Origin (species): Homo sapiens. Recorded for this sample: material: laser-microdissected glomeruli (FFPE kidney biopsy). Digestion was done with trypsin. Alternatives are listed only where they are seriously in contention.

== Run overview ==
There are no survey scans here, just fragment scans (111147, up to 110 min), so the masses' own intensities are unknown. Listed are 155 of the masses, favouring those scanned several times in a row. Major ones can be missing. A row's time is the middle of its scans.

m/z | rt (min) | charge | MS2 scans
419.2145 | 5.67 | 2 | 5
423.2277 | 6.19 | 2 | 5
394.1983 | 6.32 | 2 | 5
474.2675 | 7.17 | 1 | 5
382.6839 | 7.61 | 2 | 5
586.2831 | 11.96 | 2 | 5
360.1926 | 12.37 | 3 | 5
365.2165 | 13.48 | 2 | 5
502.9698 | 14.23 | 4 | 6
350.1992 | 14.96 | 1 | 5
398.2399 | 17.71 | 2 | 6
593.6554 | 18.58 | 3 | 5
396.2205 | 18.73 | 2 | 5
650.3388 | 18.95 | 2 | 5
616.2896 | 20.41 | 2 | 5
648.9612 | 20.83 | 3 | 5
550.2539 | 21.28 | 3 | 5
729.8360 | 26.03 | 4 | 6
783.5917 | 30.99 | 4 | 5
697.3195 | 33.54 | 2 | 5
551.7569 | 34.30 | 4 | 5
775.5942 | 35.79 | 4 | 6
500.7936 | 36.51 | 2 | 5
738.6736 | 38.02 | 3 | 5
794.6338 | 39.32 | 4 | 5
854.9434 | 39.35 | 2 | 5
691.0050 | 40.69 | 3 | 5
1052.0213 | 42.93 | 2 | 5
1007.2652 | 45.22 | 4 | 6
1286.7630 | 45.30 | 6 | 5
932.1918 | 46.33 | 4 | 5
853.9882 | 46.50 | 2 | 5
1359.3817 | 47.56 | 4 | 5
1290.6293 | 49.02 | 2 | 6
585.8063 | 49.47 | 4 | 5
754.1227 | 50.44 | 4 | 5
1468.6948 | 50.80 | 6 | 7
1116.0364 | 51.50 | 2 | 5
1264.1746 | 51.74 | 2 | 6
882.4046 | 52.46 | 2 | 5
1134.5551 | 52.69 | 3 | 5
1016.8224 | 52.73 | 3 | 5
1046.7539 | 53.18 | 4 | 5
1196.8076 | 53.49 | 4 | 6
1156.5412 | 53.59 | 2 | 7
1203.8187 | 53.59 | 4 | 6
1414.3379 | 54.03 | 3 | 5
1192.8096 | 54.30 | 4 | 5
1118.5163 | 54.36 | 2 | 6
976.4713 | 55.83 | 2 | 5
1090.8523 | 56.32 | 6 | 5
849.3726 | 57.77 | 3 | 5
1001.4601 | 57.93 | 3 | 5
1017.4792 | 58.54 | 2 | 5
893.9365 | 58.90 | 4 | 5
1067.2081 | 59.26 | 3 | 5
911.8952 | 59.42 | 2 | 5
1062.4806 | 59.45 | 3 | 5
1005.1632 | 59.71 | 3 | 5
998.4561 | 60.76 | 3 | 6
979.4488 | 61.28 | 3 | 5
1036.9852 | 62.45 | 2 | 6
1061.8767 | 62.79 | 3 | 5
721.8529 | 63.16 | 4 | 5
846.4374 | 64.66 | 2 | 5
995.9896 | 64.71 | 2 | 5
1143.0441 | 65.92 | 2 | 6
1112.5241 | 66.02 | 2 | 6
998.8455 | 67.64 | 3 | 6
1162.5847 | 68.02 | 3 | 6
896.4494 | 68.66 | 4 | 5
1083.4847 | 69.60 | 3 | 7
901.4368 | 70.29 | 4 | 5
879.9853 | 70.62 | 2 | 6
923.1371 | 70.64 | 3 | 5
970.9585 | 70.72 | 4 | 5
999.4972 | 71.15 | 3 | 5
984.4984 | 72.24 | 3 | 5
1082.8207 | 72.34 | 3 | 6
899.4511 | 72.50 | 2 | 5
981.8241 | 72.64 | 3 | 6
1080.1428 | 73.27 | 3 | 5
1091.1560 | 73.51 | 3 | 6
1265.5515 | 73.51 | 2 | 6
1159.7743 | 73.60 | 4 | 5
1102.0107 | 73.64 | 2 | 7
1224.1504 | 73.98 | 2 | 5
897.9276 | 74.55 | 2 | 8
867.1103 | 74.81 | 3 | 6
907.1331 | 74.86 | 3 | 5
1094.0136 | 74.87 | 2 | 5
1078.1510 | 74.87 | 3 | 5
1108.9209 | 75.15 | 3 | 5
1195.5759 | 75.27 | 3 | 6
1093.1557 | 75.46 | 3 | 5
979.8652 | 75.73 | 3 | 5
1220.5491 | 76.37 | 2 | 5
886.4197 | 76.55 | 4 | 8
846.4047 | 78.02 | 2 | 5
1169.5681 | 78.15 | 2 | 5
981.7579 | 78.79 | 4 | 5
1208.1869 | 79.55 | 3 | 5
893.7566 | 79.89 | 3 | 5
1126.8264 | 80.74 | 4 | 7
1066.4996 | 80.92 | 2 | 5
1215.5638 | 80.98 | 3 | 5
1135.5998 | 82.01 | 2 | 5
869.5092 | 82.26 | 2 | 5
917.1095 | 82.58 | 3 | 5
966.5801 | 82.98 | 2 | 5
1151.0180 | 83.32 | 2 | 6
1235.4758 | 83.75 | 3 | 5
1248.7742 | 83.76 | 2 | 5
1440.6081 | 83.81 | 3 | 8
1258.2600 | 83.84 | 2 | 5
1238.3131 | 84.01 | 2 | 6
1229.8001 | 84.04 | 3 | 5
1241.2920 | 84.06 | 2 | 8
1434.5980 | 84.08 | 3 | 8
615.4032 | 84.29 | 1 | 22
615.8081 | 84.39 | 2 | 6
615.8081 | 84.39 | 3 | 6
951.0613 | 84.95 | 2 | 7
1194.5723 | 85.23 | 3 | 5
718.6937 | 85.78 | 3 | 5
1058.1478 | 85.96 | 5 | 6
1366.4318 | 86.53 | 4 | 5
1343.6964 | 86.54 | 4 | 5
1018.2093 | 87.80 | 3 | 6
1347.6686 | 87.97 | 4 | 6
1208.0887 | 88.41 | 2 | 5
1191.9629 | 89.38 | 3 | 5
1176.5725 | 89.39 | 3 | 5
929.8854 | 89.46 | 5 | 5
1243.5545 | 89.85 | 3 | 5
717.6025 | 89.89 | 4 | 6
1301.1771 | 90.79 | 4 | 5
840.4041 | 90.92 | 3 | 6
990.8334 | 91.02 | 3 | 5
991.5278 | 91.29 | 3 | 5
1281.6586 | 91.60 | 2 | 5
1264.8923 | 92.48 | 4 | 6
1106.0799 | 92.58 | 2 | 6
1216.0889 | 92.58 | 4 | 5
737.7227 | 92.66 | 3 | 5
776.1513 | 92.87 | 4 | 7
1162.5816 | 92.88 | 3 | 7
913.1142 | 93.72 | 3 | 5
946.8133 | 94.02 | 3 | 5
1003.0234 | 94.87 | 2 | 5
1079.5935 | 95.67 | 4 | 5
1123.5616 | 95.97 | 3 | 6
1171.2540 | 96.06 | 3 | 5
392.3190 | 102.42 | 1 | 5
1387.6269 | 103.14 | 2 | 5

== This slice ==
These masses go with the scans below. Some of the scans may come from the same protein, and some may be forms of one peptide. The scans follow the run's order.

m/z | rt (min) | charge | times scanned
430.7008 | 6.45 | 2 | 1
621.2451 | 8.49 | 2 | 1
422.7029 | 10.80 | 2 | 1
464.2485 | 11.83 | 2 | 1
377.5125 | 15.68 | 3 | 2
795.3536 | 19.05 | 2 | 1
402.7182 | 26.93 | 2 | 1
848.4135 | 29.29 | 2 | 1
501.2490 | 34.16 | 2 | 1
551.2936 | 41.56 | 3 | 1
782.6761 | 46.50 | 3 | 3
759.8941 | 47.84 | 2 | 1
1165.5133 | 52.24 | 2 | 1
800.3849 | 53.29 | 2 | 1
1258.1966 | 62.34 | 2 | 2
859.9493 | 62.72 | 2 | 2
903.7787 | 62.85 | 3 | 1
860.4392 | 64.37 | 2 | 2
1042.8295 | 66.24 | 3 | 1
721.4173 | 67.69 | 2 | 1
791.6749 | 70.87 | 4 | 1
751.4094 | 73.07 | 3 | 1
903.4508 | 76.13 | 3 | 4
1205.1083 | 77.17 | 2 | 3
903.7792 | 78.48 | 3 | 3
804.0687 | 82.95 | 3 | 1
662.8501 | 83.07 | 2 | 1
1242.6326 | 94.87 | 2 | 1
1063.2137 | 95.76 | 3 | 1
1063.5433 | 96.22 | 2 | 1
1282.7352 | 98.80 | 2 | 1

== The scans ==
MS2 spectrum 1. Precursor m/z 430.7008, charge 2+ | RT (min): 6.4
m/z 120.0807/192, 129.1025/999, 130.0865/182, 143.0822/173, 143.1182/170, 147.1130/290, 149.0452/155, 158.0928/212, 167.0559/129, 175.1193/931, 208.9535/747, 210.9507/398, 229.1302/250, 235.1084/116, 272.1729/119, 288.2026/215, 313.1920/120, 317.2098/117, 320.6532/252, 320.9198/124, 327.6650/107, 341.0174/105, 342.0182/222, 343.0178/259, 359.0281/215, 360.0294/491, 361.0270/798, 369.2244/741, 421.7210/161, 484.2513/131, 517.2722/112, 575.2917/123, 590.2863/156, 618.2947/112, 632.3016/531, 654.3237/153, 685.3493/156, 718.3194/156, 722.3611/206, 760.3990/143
Assignment: AASM(ox)DPPR [near certain]
From: Inverted formin-2 (INF2, Q27J81)
Peak assignments:
ion	m/z
y1	175.1193
y2	272.1729
y3	369.2244
y4	484.2513
y6	718.3194
b2	143.0822
y1-NH3	158.0928
y6-CH4SO	654.3237

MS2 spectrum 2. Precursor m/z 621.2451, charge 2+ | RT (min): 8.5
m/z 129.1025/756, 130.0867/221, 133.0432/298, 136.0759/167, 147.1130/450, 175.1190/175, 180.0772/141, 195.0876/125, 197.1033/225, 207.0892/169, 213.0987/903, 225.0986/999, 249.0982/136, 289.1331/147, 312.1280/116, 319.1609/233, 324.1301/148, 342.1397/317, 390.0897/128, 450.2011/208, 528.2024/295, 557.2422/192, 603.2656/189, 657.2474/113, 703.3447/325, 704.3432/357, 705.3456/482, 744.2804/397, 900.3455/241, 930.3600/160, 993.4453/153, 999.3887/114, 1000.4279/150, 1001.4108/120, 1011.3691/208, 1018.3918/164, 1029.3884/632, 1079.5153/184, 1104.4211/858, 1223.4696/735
Assignment: HSSWSEGEEHG [near certain]
From: Filaggrin-2 (FLG2, Q5D862), a common contaminant
Peak assignments:
ion	m/z
y2	213.0987
y3	342.1397
y5	528.2024
y6	657.2474
y7	744.2804
y8	930.3600
y10	1104.4211
b2	225.0986
b3	312.1280
b8	900.3455
b9	1029.3884
y2-H2O	195.0876
y3-H2O	324.1301
y9-H2O	999.3887
b2-H2O	207.0892
b9-H2O	1011.3691
a2	197.1033

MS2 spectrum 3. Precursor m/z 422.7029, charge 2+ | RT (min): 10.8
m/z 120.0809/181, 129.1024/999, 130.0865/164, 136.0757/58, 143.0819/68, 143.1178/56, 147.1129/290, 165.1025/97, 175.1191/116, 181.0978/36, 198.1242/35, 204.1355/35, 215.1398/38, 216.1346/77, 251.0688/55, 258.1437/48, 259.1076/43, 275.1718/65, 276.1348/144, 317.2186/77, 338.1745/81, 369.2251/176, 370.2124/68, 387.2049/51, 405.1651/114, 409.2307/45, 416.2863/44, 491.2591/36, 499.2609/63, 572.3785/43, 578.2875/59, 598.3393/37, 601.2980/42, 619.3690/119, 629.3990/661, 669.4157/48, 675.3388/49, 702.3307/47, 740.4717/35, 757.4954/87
Relative to scan 1, the neutral mass is about 16.00 Da lighter. The peaks in common include that scan's b2, y1 and y3. Moved by the same mass: that scan's y6 to 702.3307.
Assignment: AASMDPPR [likely]
From: Inverted formin-2 (INF2, Q27J81), if the peptide is right
Peak assignments:
ion	m/z
y1	175.1191
y3	369.2251
y6	702.3307
b2	143.0819

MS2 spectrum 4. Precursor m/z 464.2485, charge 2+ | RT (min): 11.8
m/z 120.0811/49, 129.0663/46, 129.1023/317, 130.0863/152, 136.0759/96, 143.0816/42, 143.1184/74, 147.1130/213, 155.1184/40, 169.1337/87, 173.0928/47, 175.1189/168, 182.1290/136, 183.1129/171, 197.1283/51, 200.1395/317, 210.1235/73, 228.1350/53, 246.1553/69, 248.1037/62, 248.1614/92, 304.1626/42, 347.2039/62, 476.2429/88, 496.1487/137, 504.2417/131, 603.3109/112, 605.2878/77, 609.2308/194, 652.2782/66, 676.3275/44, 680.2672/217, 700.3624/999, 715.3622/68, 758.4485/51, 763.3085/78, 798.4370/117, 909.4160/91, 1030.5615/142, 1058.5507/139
Assignment: QVPVEEAR [near certain]
From: Ras-related protein Ral-B (RALB, P11234)
Peak assignments:
ion	m/z
y1	175.1189
y2	246.1553
y4	504.2417
y5	603.3109
y6	700.3624
b2	228.1350
b2-H2O	210.1235
a2	200.1395

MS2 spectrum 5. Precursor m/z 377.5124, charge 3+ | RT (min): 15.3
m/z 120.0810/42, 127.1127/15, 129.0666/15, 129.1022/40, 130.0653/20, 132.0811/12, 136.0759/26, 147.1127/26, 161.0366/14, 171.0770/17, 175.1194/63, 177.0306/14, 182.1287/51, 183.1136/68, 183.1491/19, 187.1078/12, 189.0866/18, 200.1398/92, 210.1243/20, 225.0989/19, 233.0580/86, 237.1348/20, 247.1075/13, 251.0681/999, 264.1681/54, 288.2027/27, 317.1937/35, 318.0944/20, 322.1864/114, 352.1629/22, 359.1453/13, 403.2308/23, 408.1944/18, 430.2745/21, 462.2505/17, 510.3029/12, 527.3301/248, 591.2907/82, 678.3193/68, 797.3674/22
Assignment: TDVHSPGN(deam)FR [very likely]
From: Neprilysin (MME, P08473)
Peak assignments:
ion	m/z
y1	175.1194
y2	322.1864
y5	591.2907
y6	678.3193
y7++	408.1944
y7-H2O	797.3674
a2	189.0866
immonium F	120.0810

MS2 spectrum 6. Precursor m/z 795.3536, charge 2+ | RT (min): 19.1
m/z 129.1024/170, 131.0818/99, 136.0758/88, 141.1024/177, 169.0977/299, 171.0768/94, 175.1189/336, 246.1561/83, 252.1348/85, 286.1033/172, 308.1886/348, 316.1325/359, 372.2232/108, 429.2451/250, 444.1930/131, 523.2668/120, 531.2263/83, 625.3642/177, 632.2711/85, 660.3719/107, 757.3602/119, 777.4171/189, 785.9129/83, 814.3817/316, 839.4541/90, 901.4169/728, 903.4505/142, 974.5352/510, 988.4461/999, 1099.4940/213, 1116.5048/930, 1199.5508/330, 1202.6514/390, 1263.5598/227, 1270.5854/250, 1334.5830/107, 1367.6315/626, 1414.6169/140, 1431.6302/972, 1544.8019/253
Assignment: SAPAM(ox)QSSGSFNYAR [near certain]
From: Palladin (PALLD, Q8WX93)
Peak assignments:
ion	m/z
y1	175.1189
y2	246.1561
y4	523.2668
y6	757.3602
y7	814.3817
y8	901.4169
y9	988.4461
y10	1116.5048
y11++	632.2711
y12	1334.5830
y13	1431.6302
y11-CH4SO	1199.5508
y12-CH4SO	1270.5854
y13-CH4SO	1367.6315
y13-NH3	1414.6169
a2	131.0818
internal AP-CO	141.1024
internal AP	169.0977
internal PAM(ox)	316.1325
internal PAM(ox)Q	444.1930
internal PAM(ox)QS	531.2263
immonium Y	136.0758

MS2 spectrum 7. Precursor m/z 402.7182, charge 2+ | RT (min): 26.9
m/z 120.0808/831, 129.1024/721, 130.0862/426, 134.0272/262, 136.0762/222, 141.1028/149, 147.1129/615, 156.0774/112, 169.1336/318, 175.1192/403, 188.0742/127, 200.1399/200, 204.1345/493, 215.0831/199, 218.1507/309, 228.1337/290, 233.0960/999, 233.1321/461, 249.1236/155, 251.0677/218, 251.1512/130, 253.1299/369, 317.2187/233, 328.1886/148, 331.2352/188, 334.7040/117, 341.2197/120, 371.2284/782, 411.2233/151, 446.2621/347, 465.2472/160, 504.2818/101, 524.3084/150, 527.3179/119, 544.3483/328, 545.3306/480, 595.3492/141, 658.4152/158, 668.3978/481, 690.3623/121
Assignment: MENVLAK [very likely]
From: Isoform 5 of Breast cancer anti-estrogen resistance protein 1 (BCAR1, P56945-5)
Peak assignments:
ion	m/z
y1	147.1129
y2	218.1507
y3	331.2352
y5	544.3483
y1-H2O	129.1024
y1-NH3	130.0862
y2-H2O	200.1399
y5-NH3	527.3179
y6-H2O++	328.1886
a2	233.0960

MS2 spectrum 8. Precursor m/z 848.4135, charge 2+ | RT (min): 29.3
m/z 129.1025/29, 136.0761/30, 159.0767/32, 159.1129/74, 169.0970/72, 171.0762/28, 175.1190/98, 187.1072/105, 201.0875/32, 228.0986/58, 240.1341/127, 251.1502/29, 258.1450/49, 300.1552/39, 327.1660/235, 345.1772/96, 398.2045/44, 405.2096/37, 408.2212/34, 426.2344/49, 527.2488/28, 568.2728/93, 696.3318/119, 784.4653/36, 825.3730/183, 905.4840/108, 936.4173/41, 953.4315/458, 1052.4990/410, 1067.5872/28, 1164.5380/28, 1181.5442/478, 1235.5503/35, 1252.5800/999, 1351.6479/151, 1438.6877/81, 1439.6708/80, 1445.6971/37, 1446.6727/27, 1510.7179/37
Assignment: VSASVAEVQEQYTER [near certain]
From: Inverted formin-2 (INF2, Q27J81)
Peak assignments:
ion	m/z
y1	175.1190
y3	405.2096
y4	568.2728
y5	696.3318
y6	825.3730
y7	953.4315
y8	1052.4990
y9	1181.5442
y10	1252.5800
y11	1351.6479
y12	1438.6877
b2	187.1072
b3	258.1450
b4	345.1772
y10-NH3	1235.5503
b2-H2O	169.0970
b3-H2O	240.1341
b4-H2O	327.1660
b5-H2O	426.2344
a2	159.1129
internal SA	159.0767
internal AE	201.0875
internal VAE	300.1552
immonium Y	136.0761

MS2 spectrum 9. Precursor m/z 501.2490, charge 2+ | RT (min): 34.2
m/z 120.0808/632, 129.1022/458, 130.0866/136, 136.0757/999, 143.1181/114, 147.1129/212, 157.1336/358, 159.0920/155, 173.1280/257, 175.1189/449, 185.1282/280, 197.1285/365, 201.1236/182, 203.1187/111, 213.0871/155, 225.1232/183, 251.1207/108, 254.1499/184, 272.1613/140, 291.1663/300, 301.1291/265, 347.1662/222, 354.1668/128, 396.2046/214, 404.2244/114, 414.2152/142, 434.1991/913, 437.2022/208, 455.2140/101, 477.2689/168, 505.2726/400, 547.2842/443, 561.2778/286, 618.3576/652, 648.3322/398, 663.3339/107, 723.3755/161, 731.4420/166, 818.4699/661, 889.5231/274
Assignment: (pyro)-QLETLSGDR [near certain]
From: Keratin, type II cytoskeletal 71 (KRT71, Q3SY84) (or a close relative), a common contaminant
Peak assignments:
ion	m/z
y1	175.1189
y3	347.1662
y4	434.1991
y5	547.2842
y6	648.3322
b2	225.1232
b3	354.1668
b4	455.2140
b4-H2O	437.2022
a2	197.1285

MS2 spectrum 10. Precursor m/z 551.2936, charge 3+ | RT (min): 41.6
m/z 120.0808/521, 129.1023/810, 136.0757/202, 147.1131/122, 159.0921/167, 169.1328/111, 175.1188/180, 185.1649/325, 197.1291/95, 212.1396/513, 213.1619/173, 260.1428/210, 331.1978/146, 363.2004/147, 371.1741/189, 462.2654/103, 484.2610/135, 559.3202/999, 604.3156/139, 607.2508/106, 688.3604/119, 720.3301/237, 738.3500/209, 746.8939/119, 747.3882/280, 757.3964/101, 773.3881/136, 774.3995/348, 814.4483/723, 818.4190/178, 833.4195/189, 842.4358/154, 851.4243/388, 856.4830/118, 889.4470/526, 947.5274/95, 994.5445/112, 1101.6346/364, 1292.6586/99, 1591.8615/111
Assignment: EN(deam)GVHSLIIEPVTSR [very likely]
From: Palladin (PALLD, Q8WX93)
Peak assignments:
ion	m/z
y1	175.1188
y3	363.2004
y4	462.2654
y5	559.3202
y6	688.3604
b7	738.3500
b8	851.4243
b6-H2O	607.2508
b7-H2O	720.3301
b8-H2O	833.4195

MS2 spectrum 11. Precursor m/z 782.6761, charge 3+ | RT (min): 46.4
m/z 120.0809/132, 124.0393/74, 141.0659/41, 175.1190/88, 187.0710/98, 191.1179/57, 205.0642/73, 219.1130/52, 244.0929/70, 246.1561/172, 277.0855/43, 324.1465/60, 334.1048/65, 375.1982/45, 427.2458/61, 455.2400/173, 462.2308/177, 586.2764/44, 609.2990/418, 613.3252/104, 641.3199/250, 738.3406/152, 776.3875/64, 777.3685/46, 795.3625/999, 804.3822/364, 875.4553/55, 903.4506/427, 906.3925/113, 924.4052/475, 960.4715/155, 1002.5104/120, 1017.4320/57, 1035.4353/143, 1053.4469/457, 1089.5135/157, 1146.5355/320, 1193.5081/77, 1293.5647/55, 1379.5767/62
Assignment: AFVHWYVGEGM(ox)EEGEFSEAR [near certain]
From: Tubulin alpha-1B chain (TUBA1B, P68363) (or a close relative)
Peak assignments:
ion	m/z
y1	175.1190
y2	246.1561
y3	375.1982
y4	462.2308
y5	609.2990
y6	738.3406
y7	795.3625
y8	924.4052
y9	1053.4469
b2	219.1130
b4	455.2400
b5	641.3199
b6	804.3822
b7	903.4506
b8	960.4715
b9	1089.5135
b10	1146.5355
b11	1293.5647
y8-H2O	906.3925
y9-H2O	1035.4353
y11-CH4SO	1193.5081
y13-CH4SO	1379.5767
a2	191.1179
a4	427.2458
a5	613.3252
a6	776.3875
a7	875.4553
internal GE	187.0710
internal GM(ox)	205.0642
internal GEG	244.0929
internal M(ox)E	277.0855
internal HW	324.1465
internal EGM(ox)	334.1048
internal VHWY	586.2764
immonium F	120.0809

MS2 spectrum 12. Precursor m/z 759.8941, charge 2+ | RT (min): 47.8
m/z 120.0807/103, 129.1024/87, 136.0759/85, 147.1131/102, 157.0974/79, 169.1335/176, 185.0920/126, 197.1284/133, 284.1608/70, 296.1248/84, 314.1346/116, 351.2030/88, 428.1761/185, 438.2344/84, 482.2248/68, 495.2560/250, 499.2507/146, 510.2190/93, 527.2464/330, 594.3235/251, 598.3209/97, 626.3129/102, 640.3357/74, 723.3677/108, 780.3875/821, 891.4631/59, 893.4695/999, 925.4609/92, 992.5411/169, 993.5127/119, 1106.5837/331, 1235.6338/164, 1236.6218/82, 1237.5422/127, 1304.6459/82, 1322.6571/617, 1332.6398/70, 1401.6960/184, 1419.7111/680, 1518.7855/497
Assignment: VPSENVLGEVGSGFK [near certain]
From: Very long-chain specific acyl-CoA dehydrogenase, mitochondrial (ACADVL, P49748)
Peak assignments:
ion	m/z
y1	147.1131
y3	351.2030
y4	438.2344
y5	495.2560
y6	594.3235
y7	723.3677
y8	780.3875
y9	893.4695
y10	992.5411
y11	1106.5837
y12	1235.6338
y13	1322.6571
y14	1419.7111
b2	197.1284
b3	284.1608
b5	527.2464
b6	626.3129
b9	925.4609
y1-H2O	129.1024
y13-H2O	1304.6459
y14-H2O	1401.6960
b5-NH3	510.2190
a2	169.1335
a5	499.2507
a6	598.3209
precursor	1518.7855
internal VG	157.0974
internal PS	185.0920
internal PSE-H2O	296.1248
internal PSE	314.1346
internal PSEN	428.1761
immonium F	120.0807

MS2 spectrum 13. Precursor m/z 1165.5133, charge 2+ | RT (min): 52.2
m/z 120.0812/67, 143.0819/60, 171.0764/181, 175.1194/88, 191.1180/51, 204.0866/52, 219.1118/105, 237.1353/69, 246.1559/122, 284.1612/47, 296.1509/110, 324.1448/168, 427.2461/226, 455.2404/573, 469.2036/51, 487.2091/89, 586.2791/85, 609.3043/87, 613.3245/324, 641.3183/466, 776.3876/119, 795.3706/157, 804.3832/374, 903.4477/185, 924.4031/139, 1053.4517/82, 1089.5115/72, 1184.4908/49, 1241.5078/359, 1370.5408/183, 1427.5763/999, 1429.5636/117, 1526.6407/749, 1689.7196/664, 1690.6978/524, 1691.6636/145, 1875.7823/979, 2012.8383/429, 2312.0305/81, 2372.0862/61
Against scan 11, this peptide measures about 15.99 Da lighter. Recurring here: scan 11's b7, b9, y1, y2, y5, y7, y8 and y9.
Assignment: AFVHWYVGEGMEEGEFSEAR [near certain]
From: Tubulin alpha-1B chain (TUBA1B, P68363) (or a close relative)
Peak assignments:
ion	m/z
y1	175.1194
y2	246.1559
y5	609.3043
y7	795.3706
y8	924.4031
y9	1053.4517
y10	1184.4908
y11	1241.5078
y12	1370.5408
y13	1427.5763
y14	1526.6407
y15	1689.7196
y16	1875.7823
y17	2012.8383
b2	219.1118
b4	455.2404
b5	641.3183
b6	804.3832
b7	903.4477
b9	1089.5115
a2	191.1180
a4	427.2461
a5	613.3245
a6	776.3876
internal VH	237.1353
internal HW-CO	296.1509
internal HW	324.1448
internal HWY	487.2091
internal VHWY	586.2791
immonium F	120.0812

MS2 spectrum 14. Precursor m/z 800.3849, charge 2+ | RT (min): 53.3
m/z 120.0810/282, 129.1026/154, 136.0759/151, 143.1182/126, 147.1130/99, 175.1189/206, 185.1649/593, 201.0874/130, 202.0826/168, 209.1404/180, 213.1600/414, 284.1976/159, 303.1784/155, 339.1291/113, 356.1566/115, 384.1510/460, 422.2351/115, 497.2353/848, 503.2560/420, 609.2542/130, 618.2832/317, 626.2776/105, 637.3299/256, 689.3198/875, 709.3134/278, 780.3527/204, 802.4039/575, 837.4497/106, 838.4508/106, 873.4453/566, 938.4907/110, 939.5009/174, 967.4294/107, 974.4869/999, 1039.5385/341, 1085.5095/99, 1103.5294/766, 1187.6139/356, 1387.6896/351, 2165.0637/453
Assignment: (pyro)-QASNLETAIADAEQR [near certain]
From: Keratin, type II cytoskeletal 71 (KRT71, Q3SY84) (or a close relative), a common contaminant
Peak assignments:
ion	m/z
y1	175.1189
y2	303.1784
y4	503.2560
y5	618.2832
y6	689.3198
y7	802.4039
y8	873.4453
y9	974.4869
y10	1103.5294
b4	384.1510
b5	497.2353
b6	626.2776
b6-NH3	609.2542
b7-H2O	709.3134
b8-H2O	780.3527
a4	356.1566
internal AE	201.0874
internal SN	202.0826
Likely also present: LVAEFTTSLTNFQK, 2+, precursor 799.92. Ions: y1 147.1130, b2 213.1600, b3 284.1976, y5 637.3299, y7 837.4497, y8 938.4907, y9 1039.5385

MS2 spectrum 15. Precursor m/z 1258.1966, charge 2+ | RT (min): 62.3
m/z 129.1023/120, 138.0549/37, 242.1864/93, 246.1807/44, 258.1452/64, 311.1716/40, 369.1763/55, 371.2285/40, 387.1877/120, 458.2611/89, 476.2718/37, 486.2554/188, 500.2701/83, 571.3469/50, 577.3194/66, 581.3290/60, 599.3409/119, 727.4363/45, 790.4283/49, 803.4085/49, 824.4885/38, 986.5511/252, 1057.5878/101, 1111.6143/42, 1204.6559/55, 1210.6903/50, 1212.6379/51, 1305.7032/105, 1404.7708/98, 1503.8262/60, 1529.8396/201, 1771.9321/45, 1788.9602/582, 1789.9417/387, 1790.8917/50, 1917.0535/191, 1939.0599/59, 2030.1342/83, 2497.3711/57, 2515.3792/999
Assignment: VETGVLKPGMVVTFAPVNVTTEVK [near certain]
From: Elongation factor 1-alpha 1 (EEF1A1, P68104) (or a close relative)
Peak assignments:
ion	m/z
y2	246.1807
y4	476.2718
y5	577.3194
y7	790.4283
y9	986.5511
y10	1057.5878
y11	1204.6559
y12	1305.7032
y13	1404.7708
y17	1788.9602
y18	1917.0535
y19	2030.1342
b4	387.1877
b5	486.2554
b6	599.3409
b7	727.4363
b8	824.4885
b11	1111.6143
b12	1210.6903
b15	1529.8396
b19	1939.0599
y1-H2O	129.1023
y4-H2O	458.2611
y17-NH3	1771.9321
b4-H2O	369.1763
b6-H2O	581.3290
a6	571.3469
precursor	2515.3792
internal LK	242.1864
internal TGV	258.1452
internal PVN	311.1716
internal TGVL	371.2285

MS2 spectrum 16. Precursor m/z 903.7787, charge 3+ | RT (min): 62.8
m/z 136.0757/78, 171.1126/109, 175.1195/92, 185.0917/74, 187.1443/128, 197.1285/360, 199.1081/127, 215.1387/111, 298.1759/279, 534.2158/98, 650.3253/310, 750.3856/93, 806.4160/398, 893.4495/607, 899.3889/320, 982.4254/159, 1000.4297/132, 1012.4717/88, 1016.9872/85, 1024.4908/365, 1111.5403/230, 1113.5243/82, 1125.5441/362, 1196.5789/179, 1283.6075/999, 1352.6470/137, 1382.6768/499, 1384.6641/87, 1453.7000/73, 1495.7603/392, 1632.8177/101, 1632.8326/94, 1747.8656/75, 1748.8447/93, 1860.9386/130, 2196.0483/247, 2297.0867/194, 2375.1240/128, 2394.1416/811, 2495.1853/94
Assignment: LTTPTYGDLN(deam)HLVSATMSGVTTC(cam)LR [very likely]
From: Tubulin beta chain (TUBB, P07437) (or a close relative)
Peak assignments:
ion	m/z
y1	175.1195
y5	650.3253
y7	806.4160
y8	893.4495
y9	1024.4908
y10	1125.5441
y11	1196.5789
y12	1283.6075
y13	1382.6768
y14	1495.7603
y15	1632.8177
y17	1860.9386
y19++	1016.9872
y20	2196.0483
y21	2297.0867
y22	2394.1416
y23	2495.1853
b2	215.1387
b2-H2O	197.1285
b3-H2O	298.1759
a2	187.1443
internal TP-CO	171.1126
internal TP	199.1081
internal PTYGD	534.2158
immonium Y	136.0757

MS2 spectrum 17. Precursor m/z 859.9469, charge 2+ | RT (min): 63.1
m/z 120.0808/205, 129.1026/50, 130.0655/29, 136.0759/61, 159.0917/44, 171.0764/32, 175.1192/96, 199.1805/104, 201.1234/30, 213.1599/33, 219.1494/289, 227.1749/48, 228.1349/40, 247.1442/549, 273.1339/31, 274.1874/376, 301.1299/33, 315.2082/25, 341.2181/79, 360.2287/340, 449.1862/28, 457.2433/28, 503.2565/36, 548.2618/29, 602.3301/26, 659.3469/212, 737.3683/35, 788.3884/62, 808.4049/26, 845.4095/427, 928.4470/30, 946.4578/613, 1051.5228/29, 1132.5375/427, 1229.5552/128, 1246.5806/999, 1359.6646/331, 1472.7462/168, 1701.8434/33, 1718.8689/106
Assignment: FVLINWTGEGVNDVR [near certain]
From: Drebrin-like protein (DBNL, Q9UJU6)
Peak assignments:
ion	m/z
y1	175.1192
y2	274.1874
y4	503.2565
y5	602.3301
y6	659.3469
y7	788.3884
y8	845.4095
y9	946.4578
y10	1132.5375
y11	1246.5806
y12	1359.6646
y13	1472.7462
b2	247.1442
b3	360.2287
y9-H2O	928.4470
y11-NH3	1229.5552
a2	219.1494
internal LI-CO	199.1805
internal VL	213.1599
internal LI	227.1749
internal IN	228.1349
internal NW-CO	273.1339
internal NW	301.1299
internal LIN	341.2181
immonium F	120.0808
immonium W	159.0917

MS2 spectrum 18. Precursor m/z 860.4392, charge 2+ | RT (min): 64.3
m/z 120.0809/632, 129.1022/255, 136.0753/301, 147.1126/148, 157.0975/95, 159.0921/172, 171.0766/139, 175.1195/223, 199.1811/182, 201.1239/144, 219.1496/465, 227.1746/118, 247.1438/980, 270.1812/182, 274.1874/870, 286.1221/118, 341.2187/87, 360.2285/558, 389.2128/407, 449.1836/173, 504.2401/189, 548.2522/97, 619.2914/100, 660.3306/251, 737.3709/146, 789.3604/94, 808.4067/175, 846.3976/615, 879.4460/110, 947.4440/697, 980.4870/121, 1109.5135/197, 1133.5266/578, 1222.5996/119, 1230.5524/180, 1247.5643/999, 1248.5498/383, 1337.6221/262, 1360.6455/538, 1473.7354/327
Against scan 17, the neutral mass is about 0.98 Da heavier. Recurring here: that scan's b2, b3, y1 and y2. Shifted by that mass: that scan's y4 to 504.2401, y6 to 660.3306, y8 to 846.3976, y9 to 947.4440, y10 to 1133.5266.
Assignment: FVLINWTGEGVN(deam)DVR [near certain]
From: Drebrin-like protein (DBNL, Q9UJU6)
Peak assignments:
ion	m/z
y1	175.1195
y2	274.1874
y3	389.2128
y4	504.2401
y6	660.3306
y8	846.3976
y9	947.4440
y10	1133.5266
y11	1247.5643
y12	1360.6455
y13	1473.7354
y13++	737.3709
b2	247.1438
b3	360.2285
a2	219.1496
internal GV-CO	129.1022
internal GV	157.0975
internal LI-CO	199.1811
internal LI	227.1746
internal LIN	341.2187
immonium F	120.0809
immonium W	159.0921

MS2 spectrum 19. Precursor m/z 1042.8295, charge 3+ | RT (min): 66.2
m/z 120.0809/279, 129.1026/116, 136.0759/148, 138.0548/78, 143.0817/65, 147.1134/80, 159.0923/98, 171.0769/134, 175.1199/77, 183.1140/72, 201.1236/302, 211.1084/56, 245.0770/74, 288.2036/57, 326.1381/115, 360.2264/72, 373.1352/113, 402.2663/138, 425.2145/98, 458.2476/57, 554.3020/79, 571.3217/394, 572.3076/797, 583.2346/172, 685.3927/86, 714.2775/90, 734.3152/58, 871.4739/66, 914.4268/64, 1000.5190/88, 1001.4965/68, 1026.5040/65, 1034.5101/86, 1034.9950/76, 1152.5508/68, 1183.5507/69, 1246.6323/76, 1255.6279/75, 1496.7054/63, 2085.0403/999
Assignment: EVDEQMLN(deam)VQNKNSSYFVEWIPN(deam)NVK [long shot]; or EVDEQMLNVQNKN(deam)SSYFVEWIPN(deam)NVK [long shot]; or EVDEQMLNVQN(deam)KNSSYFVEWIPN(deam)NVK [long shot]; or EVDEQMLNVQ(deam)NKNSSYFVEWIPN(deam)NVK [long shot]
Same sequence; the site is what is uncertain.
From: Tubulin beta chain (TUBB, P07437) (or a close relative), if the peptide is right
Peak assignments, assuming the first:
ion	m/z
y1	147.1134
y3	360.2264
y5	572.3076
y6	685.3927
y7	871.4739
y8	1000.5190
y17++	1034.5101
y1-H2O	129.1026
b2-H2O	211.1084
b3-H2O	326.1381
b5-H2O	583.2346
b6-H2O	714.2775
a2	201.1236
internal DE	245.0770
internal DEQ	373.1352
immonium F	120.0809
immonium Y	136.0759
immonium W	159.0923

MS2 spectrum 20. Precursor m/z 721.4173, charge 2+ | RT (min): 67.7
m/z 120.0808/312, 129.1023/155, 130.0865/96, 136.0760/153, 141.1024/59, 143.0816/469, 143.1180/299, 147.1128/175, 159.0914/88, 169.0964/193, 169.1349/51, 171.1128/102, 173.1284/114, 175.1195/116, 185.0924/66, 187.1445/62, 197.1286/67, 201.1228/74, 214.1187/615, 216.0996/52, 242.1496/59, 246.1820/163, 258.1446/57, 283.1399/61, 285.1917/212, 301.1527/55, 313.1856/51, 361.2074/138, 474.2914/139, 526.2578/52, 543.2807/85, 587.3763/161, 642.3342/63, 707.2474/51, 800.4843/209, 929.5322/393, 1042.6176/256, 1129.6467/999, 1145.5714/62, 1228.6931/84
Assignment: AAAVSLENVLLDVK [near certain]
From: Formin-like protein 3 (FMNL3, Q8IVF7) (or a close relative)
Peak assignments:
ion	m/z
y1	147.1128
y2	246.1820
y3	361.2074
y4	474.2914
y5	587.3763
y7	800.4843
y8	929.5322
y9	1042.6176
y10	1129.6467
b2	143.0816
b3	214.1187
b4	313.1856
y1-H2O	129.1023
y1-NH3	130.0865
a4	285.1917
internal AV-CO	143.1180
internal AV	171.1128
internal SL-CO	173.1284
internal SL	201.1228
internal AAV	242.1496
internal AVS	258.1446

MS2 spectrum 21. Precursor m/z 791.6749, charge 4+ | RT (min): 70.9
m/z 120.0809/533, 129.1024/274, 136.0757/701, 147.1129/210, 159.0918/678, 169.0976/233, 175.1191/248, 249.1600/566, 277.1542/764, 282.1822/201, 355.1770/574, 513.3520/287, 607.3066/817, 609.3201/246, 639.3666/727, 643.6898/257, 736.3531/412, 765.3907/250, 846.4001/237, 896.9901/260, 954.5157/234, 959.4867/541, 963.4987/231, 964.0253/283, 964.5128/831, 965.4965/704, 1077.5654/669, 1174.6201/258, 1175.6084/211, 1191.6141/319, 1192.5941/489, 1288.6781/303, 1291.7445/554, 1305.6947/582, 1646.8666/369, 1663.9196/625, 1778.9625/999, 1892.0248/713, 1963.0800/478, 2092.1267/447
Assignment: no peptide assigned

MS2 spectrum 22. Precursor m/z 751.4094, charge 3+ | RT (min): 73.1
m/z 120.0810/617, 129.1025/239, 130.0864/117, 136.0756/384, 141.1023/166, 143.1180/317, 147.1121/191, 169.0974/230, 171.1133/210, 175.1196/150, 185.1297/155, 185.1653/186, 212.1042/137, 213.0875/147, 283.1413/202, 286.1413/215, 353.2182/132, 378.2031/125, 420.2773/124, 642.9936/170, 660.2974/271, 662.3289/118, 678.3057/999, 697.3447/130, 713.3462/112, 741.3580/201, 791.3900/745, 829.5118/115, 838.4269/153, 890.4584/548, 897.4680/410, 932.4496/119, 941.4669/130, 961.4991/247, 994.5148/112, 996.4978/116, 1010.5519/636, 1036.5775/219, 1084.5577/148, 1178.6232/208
Assignment: ALGVEQDLALPAIAVIGDQSSGK [near certain]
From: Interferon-induced GTP-binding protein Mx1 (MX1, P20591) (or a close relative)
Peak assignments:
ion	m/z
y1	147.1121
y7	678.3057
y8	791.3900
y9	890.4584
y10	961.4991
b2	185.1297
b7	713.3462
b9	897.4680
b10	1010.5519
y1-H2O	129.1025
y1-NH3	130.0864
y7-H2O	660.2974
internal PA-CO	141.1023
internal LG-CO	143.1180
internal PA	169.0974
internal LG	171.1133
internal GVE	286.1413
internal ALPA	353.2182

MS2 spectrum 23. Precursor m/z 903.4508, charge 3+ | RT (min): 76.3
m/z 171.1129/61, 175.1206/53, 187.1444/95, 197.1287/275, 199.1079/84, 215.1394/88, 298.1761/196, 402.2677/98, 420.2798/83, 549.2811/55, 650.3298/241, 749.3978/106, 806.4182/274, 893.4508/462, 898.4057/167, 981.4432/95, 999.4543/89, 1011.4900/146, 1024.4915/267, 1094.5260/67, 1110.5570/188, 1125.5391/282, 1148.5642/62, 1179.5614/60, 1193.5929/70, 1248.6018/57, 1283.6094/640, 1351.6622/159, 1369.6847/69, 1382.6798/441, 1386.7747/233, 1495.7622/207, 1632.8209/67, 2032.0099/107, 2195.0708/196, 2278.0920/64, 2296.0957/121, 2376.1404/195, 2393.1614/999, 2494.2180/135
Relative to scan 16, this peptide measures about 0.98 Da lighter. The peaks in common include that scan's y7, y8, y9, y10, y12, y13, y14 and y15. Moved by the same mass: scan 16's y20 to 2195.0708, y21 to 2296.0957, y22 to 2393.1614, y23 to 2494.2180.
Assignment: LTTPTYGDLNHLVSATMSGVTTC(cam)LR [near certain]
From: Tubulin beta chain (TUBB, P07437) (or a close relative)
Peak assignments:
ion	m/z
y1	175.1206
y4	549.2811
y5	650.3298
y6	749.3978
y7	806.4182
y8	893.4508
y9	1024.4915
y10	1125.5391
y12	1283.6094
y13	1382.6798
y14	1495.7622
y15	1632.8209
y19	2032.0099
y20	2195.0708
y21	2296.0957
y21++	1148.5642
y22	2393.1614
y23	2494.2180
b2	215.1394
y11-NH3	1179.5614
y21-H2O	2278.0920
y22-NH3	2376.1404
b2-H2O	197.1287
b3-H2O	298.1761
a2	187.1444
internal TP-CO	171.1129
internal TP	199.1079

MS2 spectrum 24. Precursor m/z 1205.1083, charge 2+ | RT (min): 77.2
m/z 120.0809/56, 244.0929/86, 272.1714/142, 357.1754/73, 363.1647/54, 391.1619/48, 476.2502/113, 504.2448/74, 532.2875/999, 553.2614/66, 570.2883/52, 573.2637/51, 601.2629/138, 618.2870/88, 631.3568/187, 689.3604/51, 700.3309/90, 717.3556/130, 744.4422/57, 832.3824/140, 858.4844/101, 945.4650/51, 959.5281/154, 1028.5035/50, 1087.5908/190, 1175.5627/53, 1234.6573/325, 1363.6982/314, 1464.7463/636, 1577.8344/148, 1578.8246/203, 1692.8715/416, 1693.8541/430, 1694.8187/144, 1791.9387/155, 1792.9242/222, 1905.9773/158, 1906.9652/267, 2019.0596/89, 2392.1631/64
Assignment: FDGALNVDLTEFQTNLVPYPR [near certain]
From: Tubulin alpha-1B chain (TUBA1B, P68363) (or a close relative)
Peak assignments:
ion	m/z
y2	272.1714
y4	532.2875
y5	631.3568
y6	744.4422
y7	858.4844
y8	959.5281
y9	1087.5908
y10	1234.6573
y11	1363.6982
y12	1464.7463
y13	1577.8344
y14	1692.8715
y15	1791.9387
y16	1905.9773
y17	2019.0596
b4	391.1619
b5	504.2448
b6	618.2870
b7	717.3556
b8	832.3824
b9	945.4650
b11	1175.5627
b6-NH3	601.2629
b7-NH3	700.3309
b10-H2O	1028.5035
a4	363.1647
a5	476.2502
a7	689.3604
internal DGA	244.0929
internal DGAL	357.1754
immonium F	120.0809
y13 isotope	1578.8246
y16 isotope	1906.9652

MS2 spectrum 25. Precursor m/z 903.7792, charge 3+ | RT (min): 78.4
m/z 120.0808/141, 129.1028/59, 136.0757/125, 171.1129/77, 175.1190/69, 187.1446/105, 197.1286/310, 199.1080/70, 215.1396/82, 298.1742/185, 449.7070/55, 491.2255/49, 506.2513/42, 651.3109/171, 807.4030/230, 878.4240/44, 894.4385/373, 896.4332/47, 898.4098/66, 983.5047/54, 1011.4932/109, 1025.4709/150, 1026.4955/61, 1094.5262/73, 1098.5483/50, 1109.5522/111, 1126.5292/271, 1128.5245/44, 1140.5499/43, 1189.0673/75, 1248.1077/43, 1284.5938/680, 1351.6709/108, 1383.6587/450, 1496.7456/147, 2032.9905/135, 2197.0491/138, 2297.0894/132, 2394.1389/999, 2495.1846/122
Assignment: no peptide assigned

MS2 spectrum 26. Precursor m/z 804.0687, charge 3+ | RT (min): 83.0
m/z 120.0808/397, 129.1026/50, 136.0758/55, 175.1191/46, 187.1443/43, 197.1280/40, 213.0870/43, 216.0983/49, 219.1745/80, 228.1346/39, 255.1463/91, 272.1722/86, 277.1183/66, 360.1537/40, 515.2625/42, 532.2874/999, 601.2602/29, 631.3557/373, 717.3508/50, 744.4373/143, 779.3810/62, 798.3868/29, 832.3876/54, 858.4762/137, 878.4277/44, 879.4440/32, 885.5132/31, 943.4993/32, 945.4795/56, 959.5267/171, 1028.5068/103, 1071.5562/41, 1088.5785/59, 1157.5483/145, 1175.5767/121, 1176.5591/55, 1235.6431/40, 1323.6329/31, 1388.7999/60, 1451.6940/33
Compared with scan 24, this peptide measures about 0.98 Da heavier. Shared peaks include that scan's b9, b11, y2, y4, y5, y6, y7 and y8. Shifted by that mass: that scan's y9 to 1088.5785, y10 to 1235.6431.
Assignment: FDGALNVDLTEFQ(deam)TNLVPYPR [near certain]
From: Tubulin alpha-1B chain (TUBA1B, P68363) (or a close relative)
Peak assignments:
ion	m/z
y1	175.1191
y2	272.1722
y4	532.2874
y5	631.3557
y6	744.4373
y7	858.4762
y8	959.5267
y9	1088.5785
y10	1235.6431
b7	717.3508
b8	832.3876
b9	945.4795
b11	1175.5767
b13	1451.6940
y2-NH3	255.1463
y4-NH3	515.2625
y9-NH3	1071.5562
b6-NH3	601.2602
b10-H2O	1028.5068
b11-H2O	1157.5483
precursor-NH3+++	798.3868
internal VP	197.1280
internal TN	216.0983
internal LN	228.1346
internal EF	277.1183
immonium F	120.0808
immonium Y	136.0758

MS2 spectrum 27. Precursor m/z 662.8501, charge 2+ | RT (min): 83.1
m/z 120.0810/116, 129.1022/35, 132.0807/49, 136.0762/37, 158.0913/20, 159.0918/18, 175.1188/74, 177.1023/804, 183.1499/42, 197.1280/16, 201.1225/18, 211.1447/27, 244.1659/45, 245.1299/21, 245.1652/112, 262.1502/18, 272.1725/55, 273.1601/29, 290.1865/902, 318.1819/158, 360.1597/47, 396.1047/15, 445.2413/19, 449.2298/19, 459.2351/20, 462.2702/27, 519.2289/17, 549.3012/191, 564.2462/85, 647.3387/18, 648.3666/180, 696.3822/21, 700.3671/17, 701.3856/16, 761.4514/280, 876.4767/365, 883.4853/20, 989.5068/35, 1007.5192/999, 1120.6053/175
Assignment: (cam)-FIMDLVSSLSR [very likely]
From: Neprilysin (MME, P08473)
Peak assignments:
ion	m/z
y1	175.1188
y2	262.1502
y4	462.2702
y5	549.3012
y6	648.3666
y7	761.4514
y8	876.4767
y9	1007.5192
y10	1120.6053
b2	318.1819
b4	564.2462
y1-NH3	158.0913
y4-NH3	445.2413
y9-H2O	989.5068
a1	177.1023
a2	290.1865
internal SL	201.1225
internal IM	245.1299
internal IMD	360.1597
immonium F	120.0810

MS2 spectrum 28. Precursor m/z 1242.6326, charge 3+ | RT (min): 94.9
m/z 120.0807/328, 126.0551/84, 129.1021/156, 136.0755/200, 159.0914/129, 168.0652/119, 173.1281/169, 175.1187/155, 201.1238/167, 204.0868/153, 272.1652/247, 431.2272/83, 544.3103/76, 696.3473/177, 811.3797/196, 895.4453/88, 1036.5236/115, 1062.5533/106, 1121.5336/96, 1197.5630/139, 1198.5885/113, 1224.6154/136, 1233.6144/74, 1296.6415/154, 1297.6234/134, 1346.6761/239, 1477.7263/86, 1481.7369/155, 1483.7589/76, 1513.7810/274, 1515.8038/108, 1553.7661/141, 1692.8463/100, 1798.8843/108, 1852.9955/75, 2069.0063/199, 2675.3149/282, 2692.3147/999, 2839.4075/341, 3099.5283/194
Assignment: TVAAPSVFIFPPSDEQLKSGTASVVC(cam)LLN(deam)NFYPR [very likely]
From: Immunoglobulin kappa light chain (P0DOX7) (or a close relative)
Peak assignments:
ion	m/z
y1	175.1187
y5	696.3473
y6	811.3797
y9	1197.5630
y10	1296.6415
y13	1553.7661
y16	1798.8843
b2	201.1238
b3	272.1652
b20++	1036.5236
b29++	1515.8038
y24-H2O	2675.3149
a2	173.1281
internal PSVF	431.2272
internal PSVFI	544.3103
immonium F	120.0807
immonium Y	136.0755

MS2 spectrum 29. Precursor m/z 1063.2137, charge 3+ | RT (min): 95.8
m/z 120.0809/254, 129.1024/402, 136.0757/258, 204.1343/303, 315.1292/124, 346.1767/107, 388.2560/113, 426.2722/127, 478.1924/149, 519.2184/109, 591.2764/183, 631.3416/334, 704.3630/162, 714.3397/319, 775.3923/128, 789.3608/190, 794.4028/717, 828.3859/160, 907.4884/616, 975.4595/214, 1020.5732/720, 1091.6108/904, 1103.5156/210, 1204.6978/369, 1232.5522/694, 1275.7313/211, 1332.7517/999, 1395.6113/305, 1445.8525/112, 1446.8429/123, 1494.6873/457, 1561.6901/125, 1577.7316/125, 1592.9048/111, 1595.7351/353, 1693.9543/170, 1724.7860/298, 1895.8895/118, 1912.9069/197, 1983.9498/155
Assignment: NKDQEVNFQEYVTFLGALALIYNEALKG [near certain]
From: Protein S100-A6 (S100A6, P06703)
Peak assignments:
ion	m/z
y2	204.1343
y4	388.2560
y6	631.3416
y7	794.4028
y8	907.4884
y9	1020.5732
y10	1091.6108
y11	1204.6978
y12	1275.7313
y13	1332.7517
y15	1592.9048
y16	1693.9543
b6	714.3397
b7	828.3859
b8	975.4595
b9	1103.5156
b10	1232.5522
b11	1395.6113
b12	1494.6873
b13	1595.7351
b16	1912.9069
b17	1983.9498
b13-H2O	1577.7316
b13-H2O++	789.3608
b14-H2O	1724.7860
b16-NH3	1895.8895
internal NEA	315.1292
internal YNEA	478.1924
internal NFQE	519.2184
immonium F	120.0809
immonium Y	136.0757

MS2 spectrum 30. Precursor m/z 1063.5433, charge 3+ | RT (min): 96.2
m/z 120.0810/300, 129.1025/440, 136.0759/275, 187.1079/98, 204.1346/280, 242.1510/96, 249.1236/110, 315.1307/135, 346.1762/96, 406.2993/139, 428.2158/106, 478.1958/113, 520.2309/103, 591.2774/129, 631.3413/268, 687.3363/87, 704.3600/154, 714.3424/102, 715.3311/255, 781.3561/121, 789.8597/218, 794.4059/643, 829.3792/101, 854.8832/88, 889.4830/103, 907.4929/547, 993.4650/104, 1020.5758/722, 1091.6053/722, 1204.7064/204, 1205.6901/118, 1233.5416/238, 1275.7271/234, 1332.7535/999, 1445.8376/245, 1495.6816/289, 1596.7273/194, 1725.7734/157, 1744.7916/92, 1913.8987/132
Assignment: N(deam)KDQEVNFQEYVTFLGALALIYNEALKG [toss-up]; or NKDQEVN(deam)FQEYVTFLGALALIYNEALKG [long shot]; or NKDQ(deam)EVNFQEYVTFLGALALIYNEALKG [long shot]
Same sequence; the site is what is uncertain.
From: Protein S100-A6 (S100A6, P06703)
Peak assignments, assuming the first:
ion	m/z
y2	204.1346
y6	631.3413
y7	794.4059
y8	907.4929
y9	1020.5758
y10	1091.6053
y11	1204.7064
y12	1275.7271
y13	1332.7535
y14	1445.8376
b6	715.3311
b7	829.3792
b10	1233.5416
b12	1495.6816
b13	1596.7273
b16	1913.8987
y2-NH3	187.1079
y8-H2O	889.4830
b13-H2O++	789.8597
b14-H2O	1725.7734
a6	687.3363
internal LGA	242.1510
internal TF	249.1236
internal NEA	315.1307
internal NEAL	428.2158
internal YNEA	478.1958
immonium F	120.0810
immonium Y	136.0759

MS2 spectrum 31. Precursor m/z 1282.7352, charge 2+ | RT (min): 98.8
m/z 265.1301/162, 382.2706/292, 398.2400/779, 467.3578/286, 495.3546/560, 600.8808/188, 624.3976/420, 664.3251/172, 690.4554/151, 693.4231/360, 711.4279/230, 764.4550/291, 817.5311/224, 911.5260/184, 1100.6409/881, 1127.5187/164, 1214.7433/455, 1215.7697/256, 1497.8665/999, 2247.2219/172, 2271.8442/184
Assignment: (myr)-GNLESAEGVPGEPPSVPLLLPPGK [toss-up]
From: Formin-like protein 3 (FMNL3, Q8IVF7), if the peptide is right
Peak assignments:
ion	m/z
y4	398.2400
y12	1214.7433
y15	1497.8665
b2	382.2706
b3	495.3546
b4	624.3976
b5	711.4279
b5-H2O	693.4231
b6-H2O	764.4550
a3	467.3578

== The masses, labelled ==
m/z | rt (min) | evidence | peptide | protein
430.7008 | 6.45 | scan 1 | AASM(ox)DPPR | INF2
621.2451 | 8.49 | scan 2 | HSSWSEGEEHG | FLG2, a contaminant
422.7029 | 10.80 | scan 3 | AASMDPPR (uncertain) | INF2, if the peptide is right
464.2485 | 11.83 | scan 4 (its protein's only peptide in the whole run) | QVPVEEAR | RALB (rests on one peptide)
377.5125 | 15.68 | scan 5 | TDVHSPGN(deam)FR | MME
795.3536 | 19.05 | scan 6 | SAPAM(ox)QSSGSFNYAR | PALLD
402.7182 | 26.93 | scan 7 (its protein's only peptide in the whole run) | MENVLAK | BCAR1 (rests on one peptide)
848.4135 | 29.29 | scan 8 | VSASVAEVQEQYTER | INF2
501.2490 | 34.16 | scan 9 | (pyro)-QLETLSGDR | KRT71 (or a close relative), a contaminant
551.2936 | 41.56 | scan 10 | EN(deam)GVHSLIIEPVTSR | PALLD
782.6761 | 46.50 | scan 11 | AFVHWYVGEGM(ox)EEGEFSEAR | TUBA1B (or a close relative)
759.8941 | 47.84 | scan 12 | VPSENVLGEVGSGFK | ACADVL
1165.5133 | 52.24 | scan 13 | AFVHWYVGEGMEEGEFSEAR | TUBA1B (or a close relative)
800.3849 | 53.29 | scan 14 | (pyro)-QASNLETAIADAEQR | KRT71 (or a close relative), a contaminant
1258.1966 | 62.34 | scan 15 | VETGVLKPGMVVTFAPVNVTTEVK | EEF1A1 (or a close relative)
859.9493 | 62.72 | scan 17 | FVLINWTGEGVNDVR | DBNL
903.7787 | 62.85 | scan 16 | LTTPTYGDLN(deam)HLVSATMSGVTTC(cam)LR | TUBB (or a close relative)
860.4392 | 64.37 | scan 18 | FVLINWTGEGVN(deam)DVR | DBNL
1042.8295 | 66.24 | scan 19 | EVDEQMLN(deam)VQNKNSSYFVEWIPN(deam)NVK (only a guess) | TUBB (or a close relative), if the peptide is right
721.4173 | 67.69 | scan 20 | AAAVSLENVLLDVK | FMNL3 (or a close relative)
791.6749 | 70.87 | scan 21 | unknown | -
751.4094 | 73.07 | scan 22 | ALGVEQDLALPAIAVIGDQSSGK | MX1 (or a close relative)
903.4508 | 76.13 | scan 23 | LTTPTYGDLNHLVSATMSGVTTC(cam)LR | TUBB (or a close relative)
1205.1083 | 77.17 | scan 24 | FDGALNVDLTEFQTNLVPYPR | TUBA1B (or a close relative)
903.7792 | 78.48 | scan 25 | unknown | -
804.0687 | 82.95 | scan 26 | FDGALNVDLTEFQ(deam)TNLVPYPR | TUBA1B (or a close relative)
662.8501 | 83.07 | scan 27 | (cam)-FIMDLVSSLSR | MME
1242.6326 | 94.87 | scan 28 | TVAAPSVFIFPPSDEQLKSGTASVVC(cam)LLN(deam)NFYPR | Immunoglobulin kappa light chain (P0DOX7) (or a close relative)
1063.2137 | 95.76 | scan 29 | NKDQEVNFQEYVTFLGALALIYNEALKG | S100A6
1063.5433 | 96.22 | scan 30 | N(deam)KDQEVNFQEYVTFLGALALIYNEALKG (site uncertain) | S100A6
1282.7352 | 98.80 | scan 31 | (myr)-GNLESAEGVPGEPPSVPLLLPPGK (only a guess) | FMNL3, if the peptide is right

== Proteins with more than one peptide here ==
- Scans 1 and 8: 2 peptides of Inverted formin-2 (INF2, Q27J81). These scans cover residues 854-868 and 1002-1009 of its 1249 residues. Scan 3 may belong here too.
- Scans 5 and 27: 2 peptides of Neprilysin (MME, P08473). These scans cover residues 375-385 and 709-718 of its 750 residues.
- Scans 6 and 10: 2 peptides of Palladin (PALLD, Q8WX93). These scans cover residues 719-733 and 1187-1201 of its 1383 residues.
- Scans 9 and 14: 2 peptides of Keratin, type II cytoskeletal 71 (KRT71, Q3SY84), a common contaminant. These scans cover residues 191-199 and 368-382 of its 523 residues. 1 of the peptides could also come from a close relative.
- Scans 11, 13, 24 and 26: 2 peptides of Tubulin alpha-1B chain (TUBA1B, P68363). These scans cover residues 244-264 and 403-422 of its 451 residues. Each could also come from a close relative.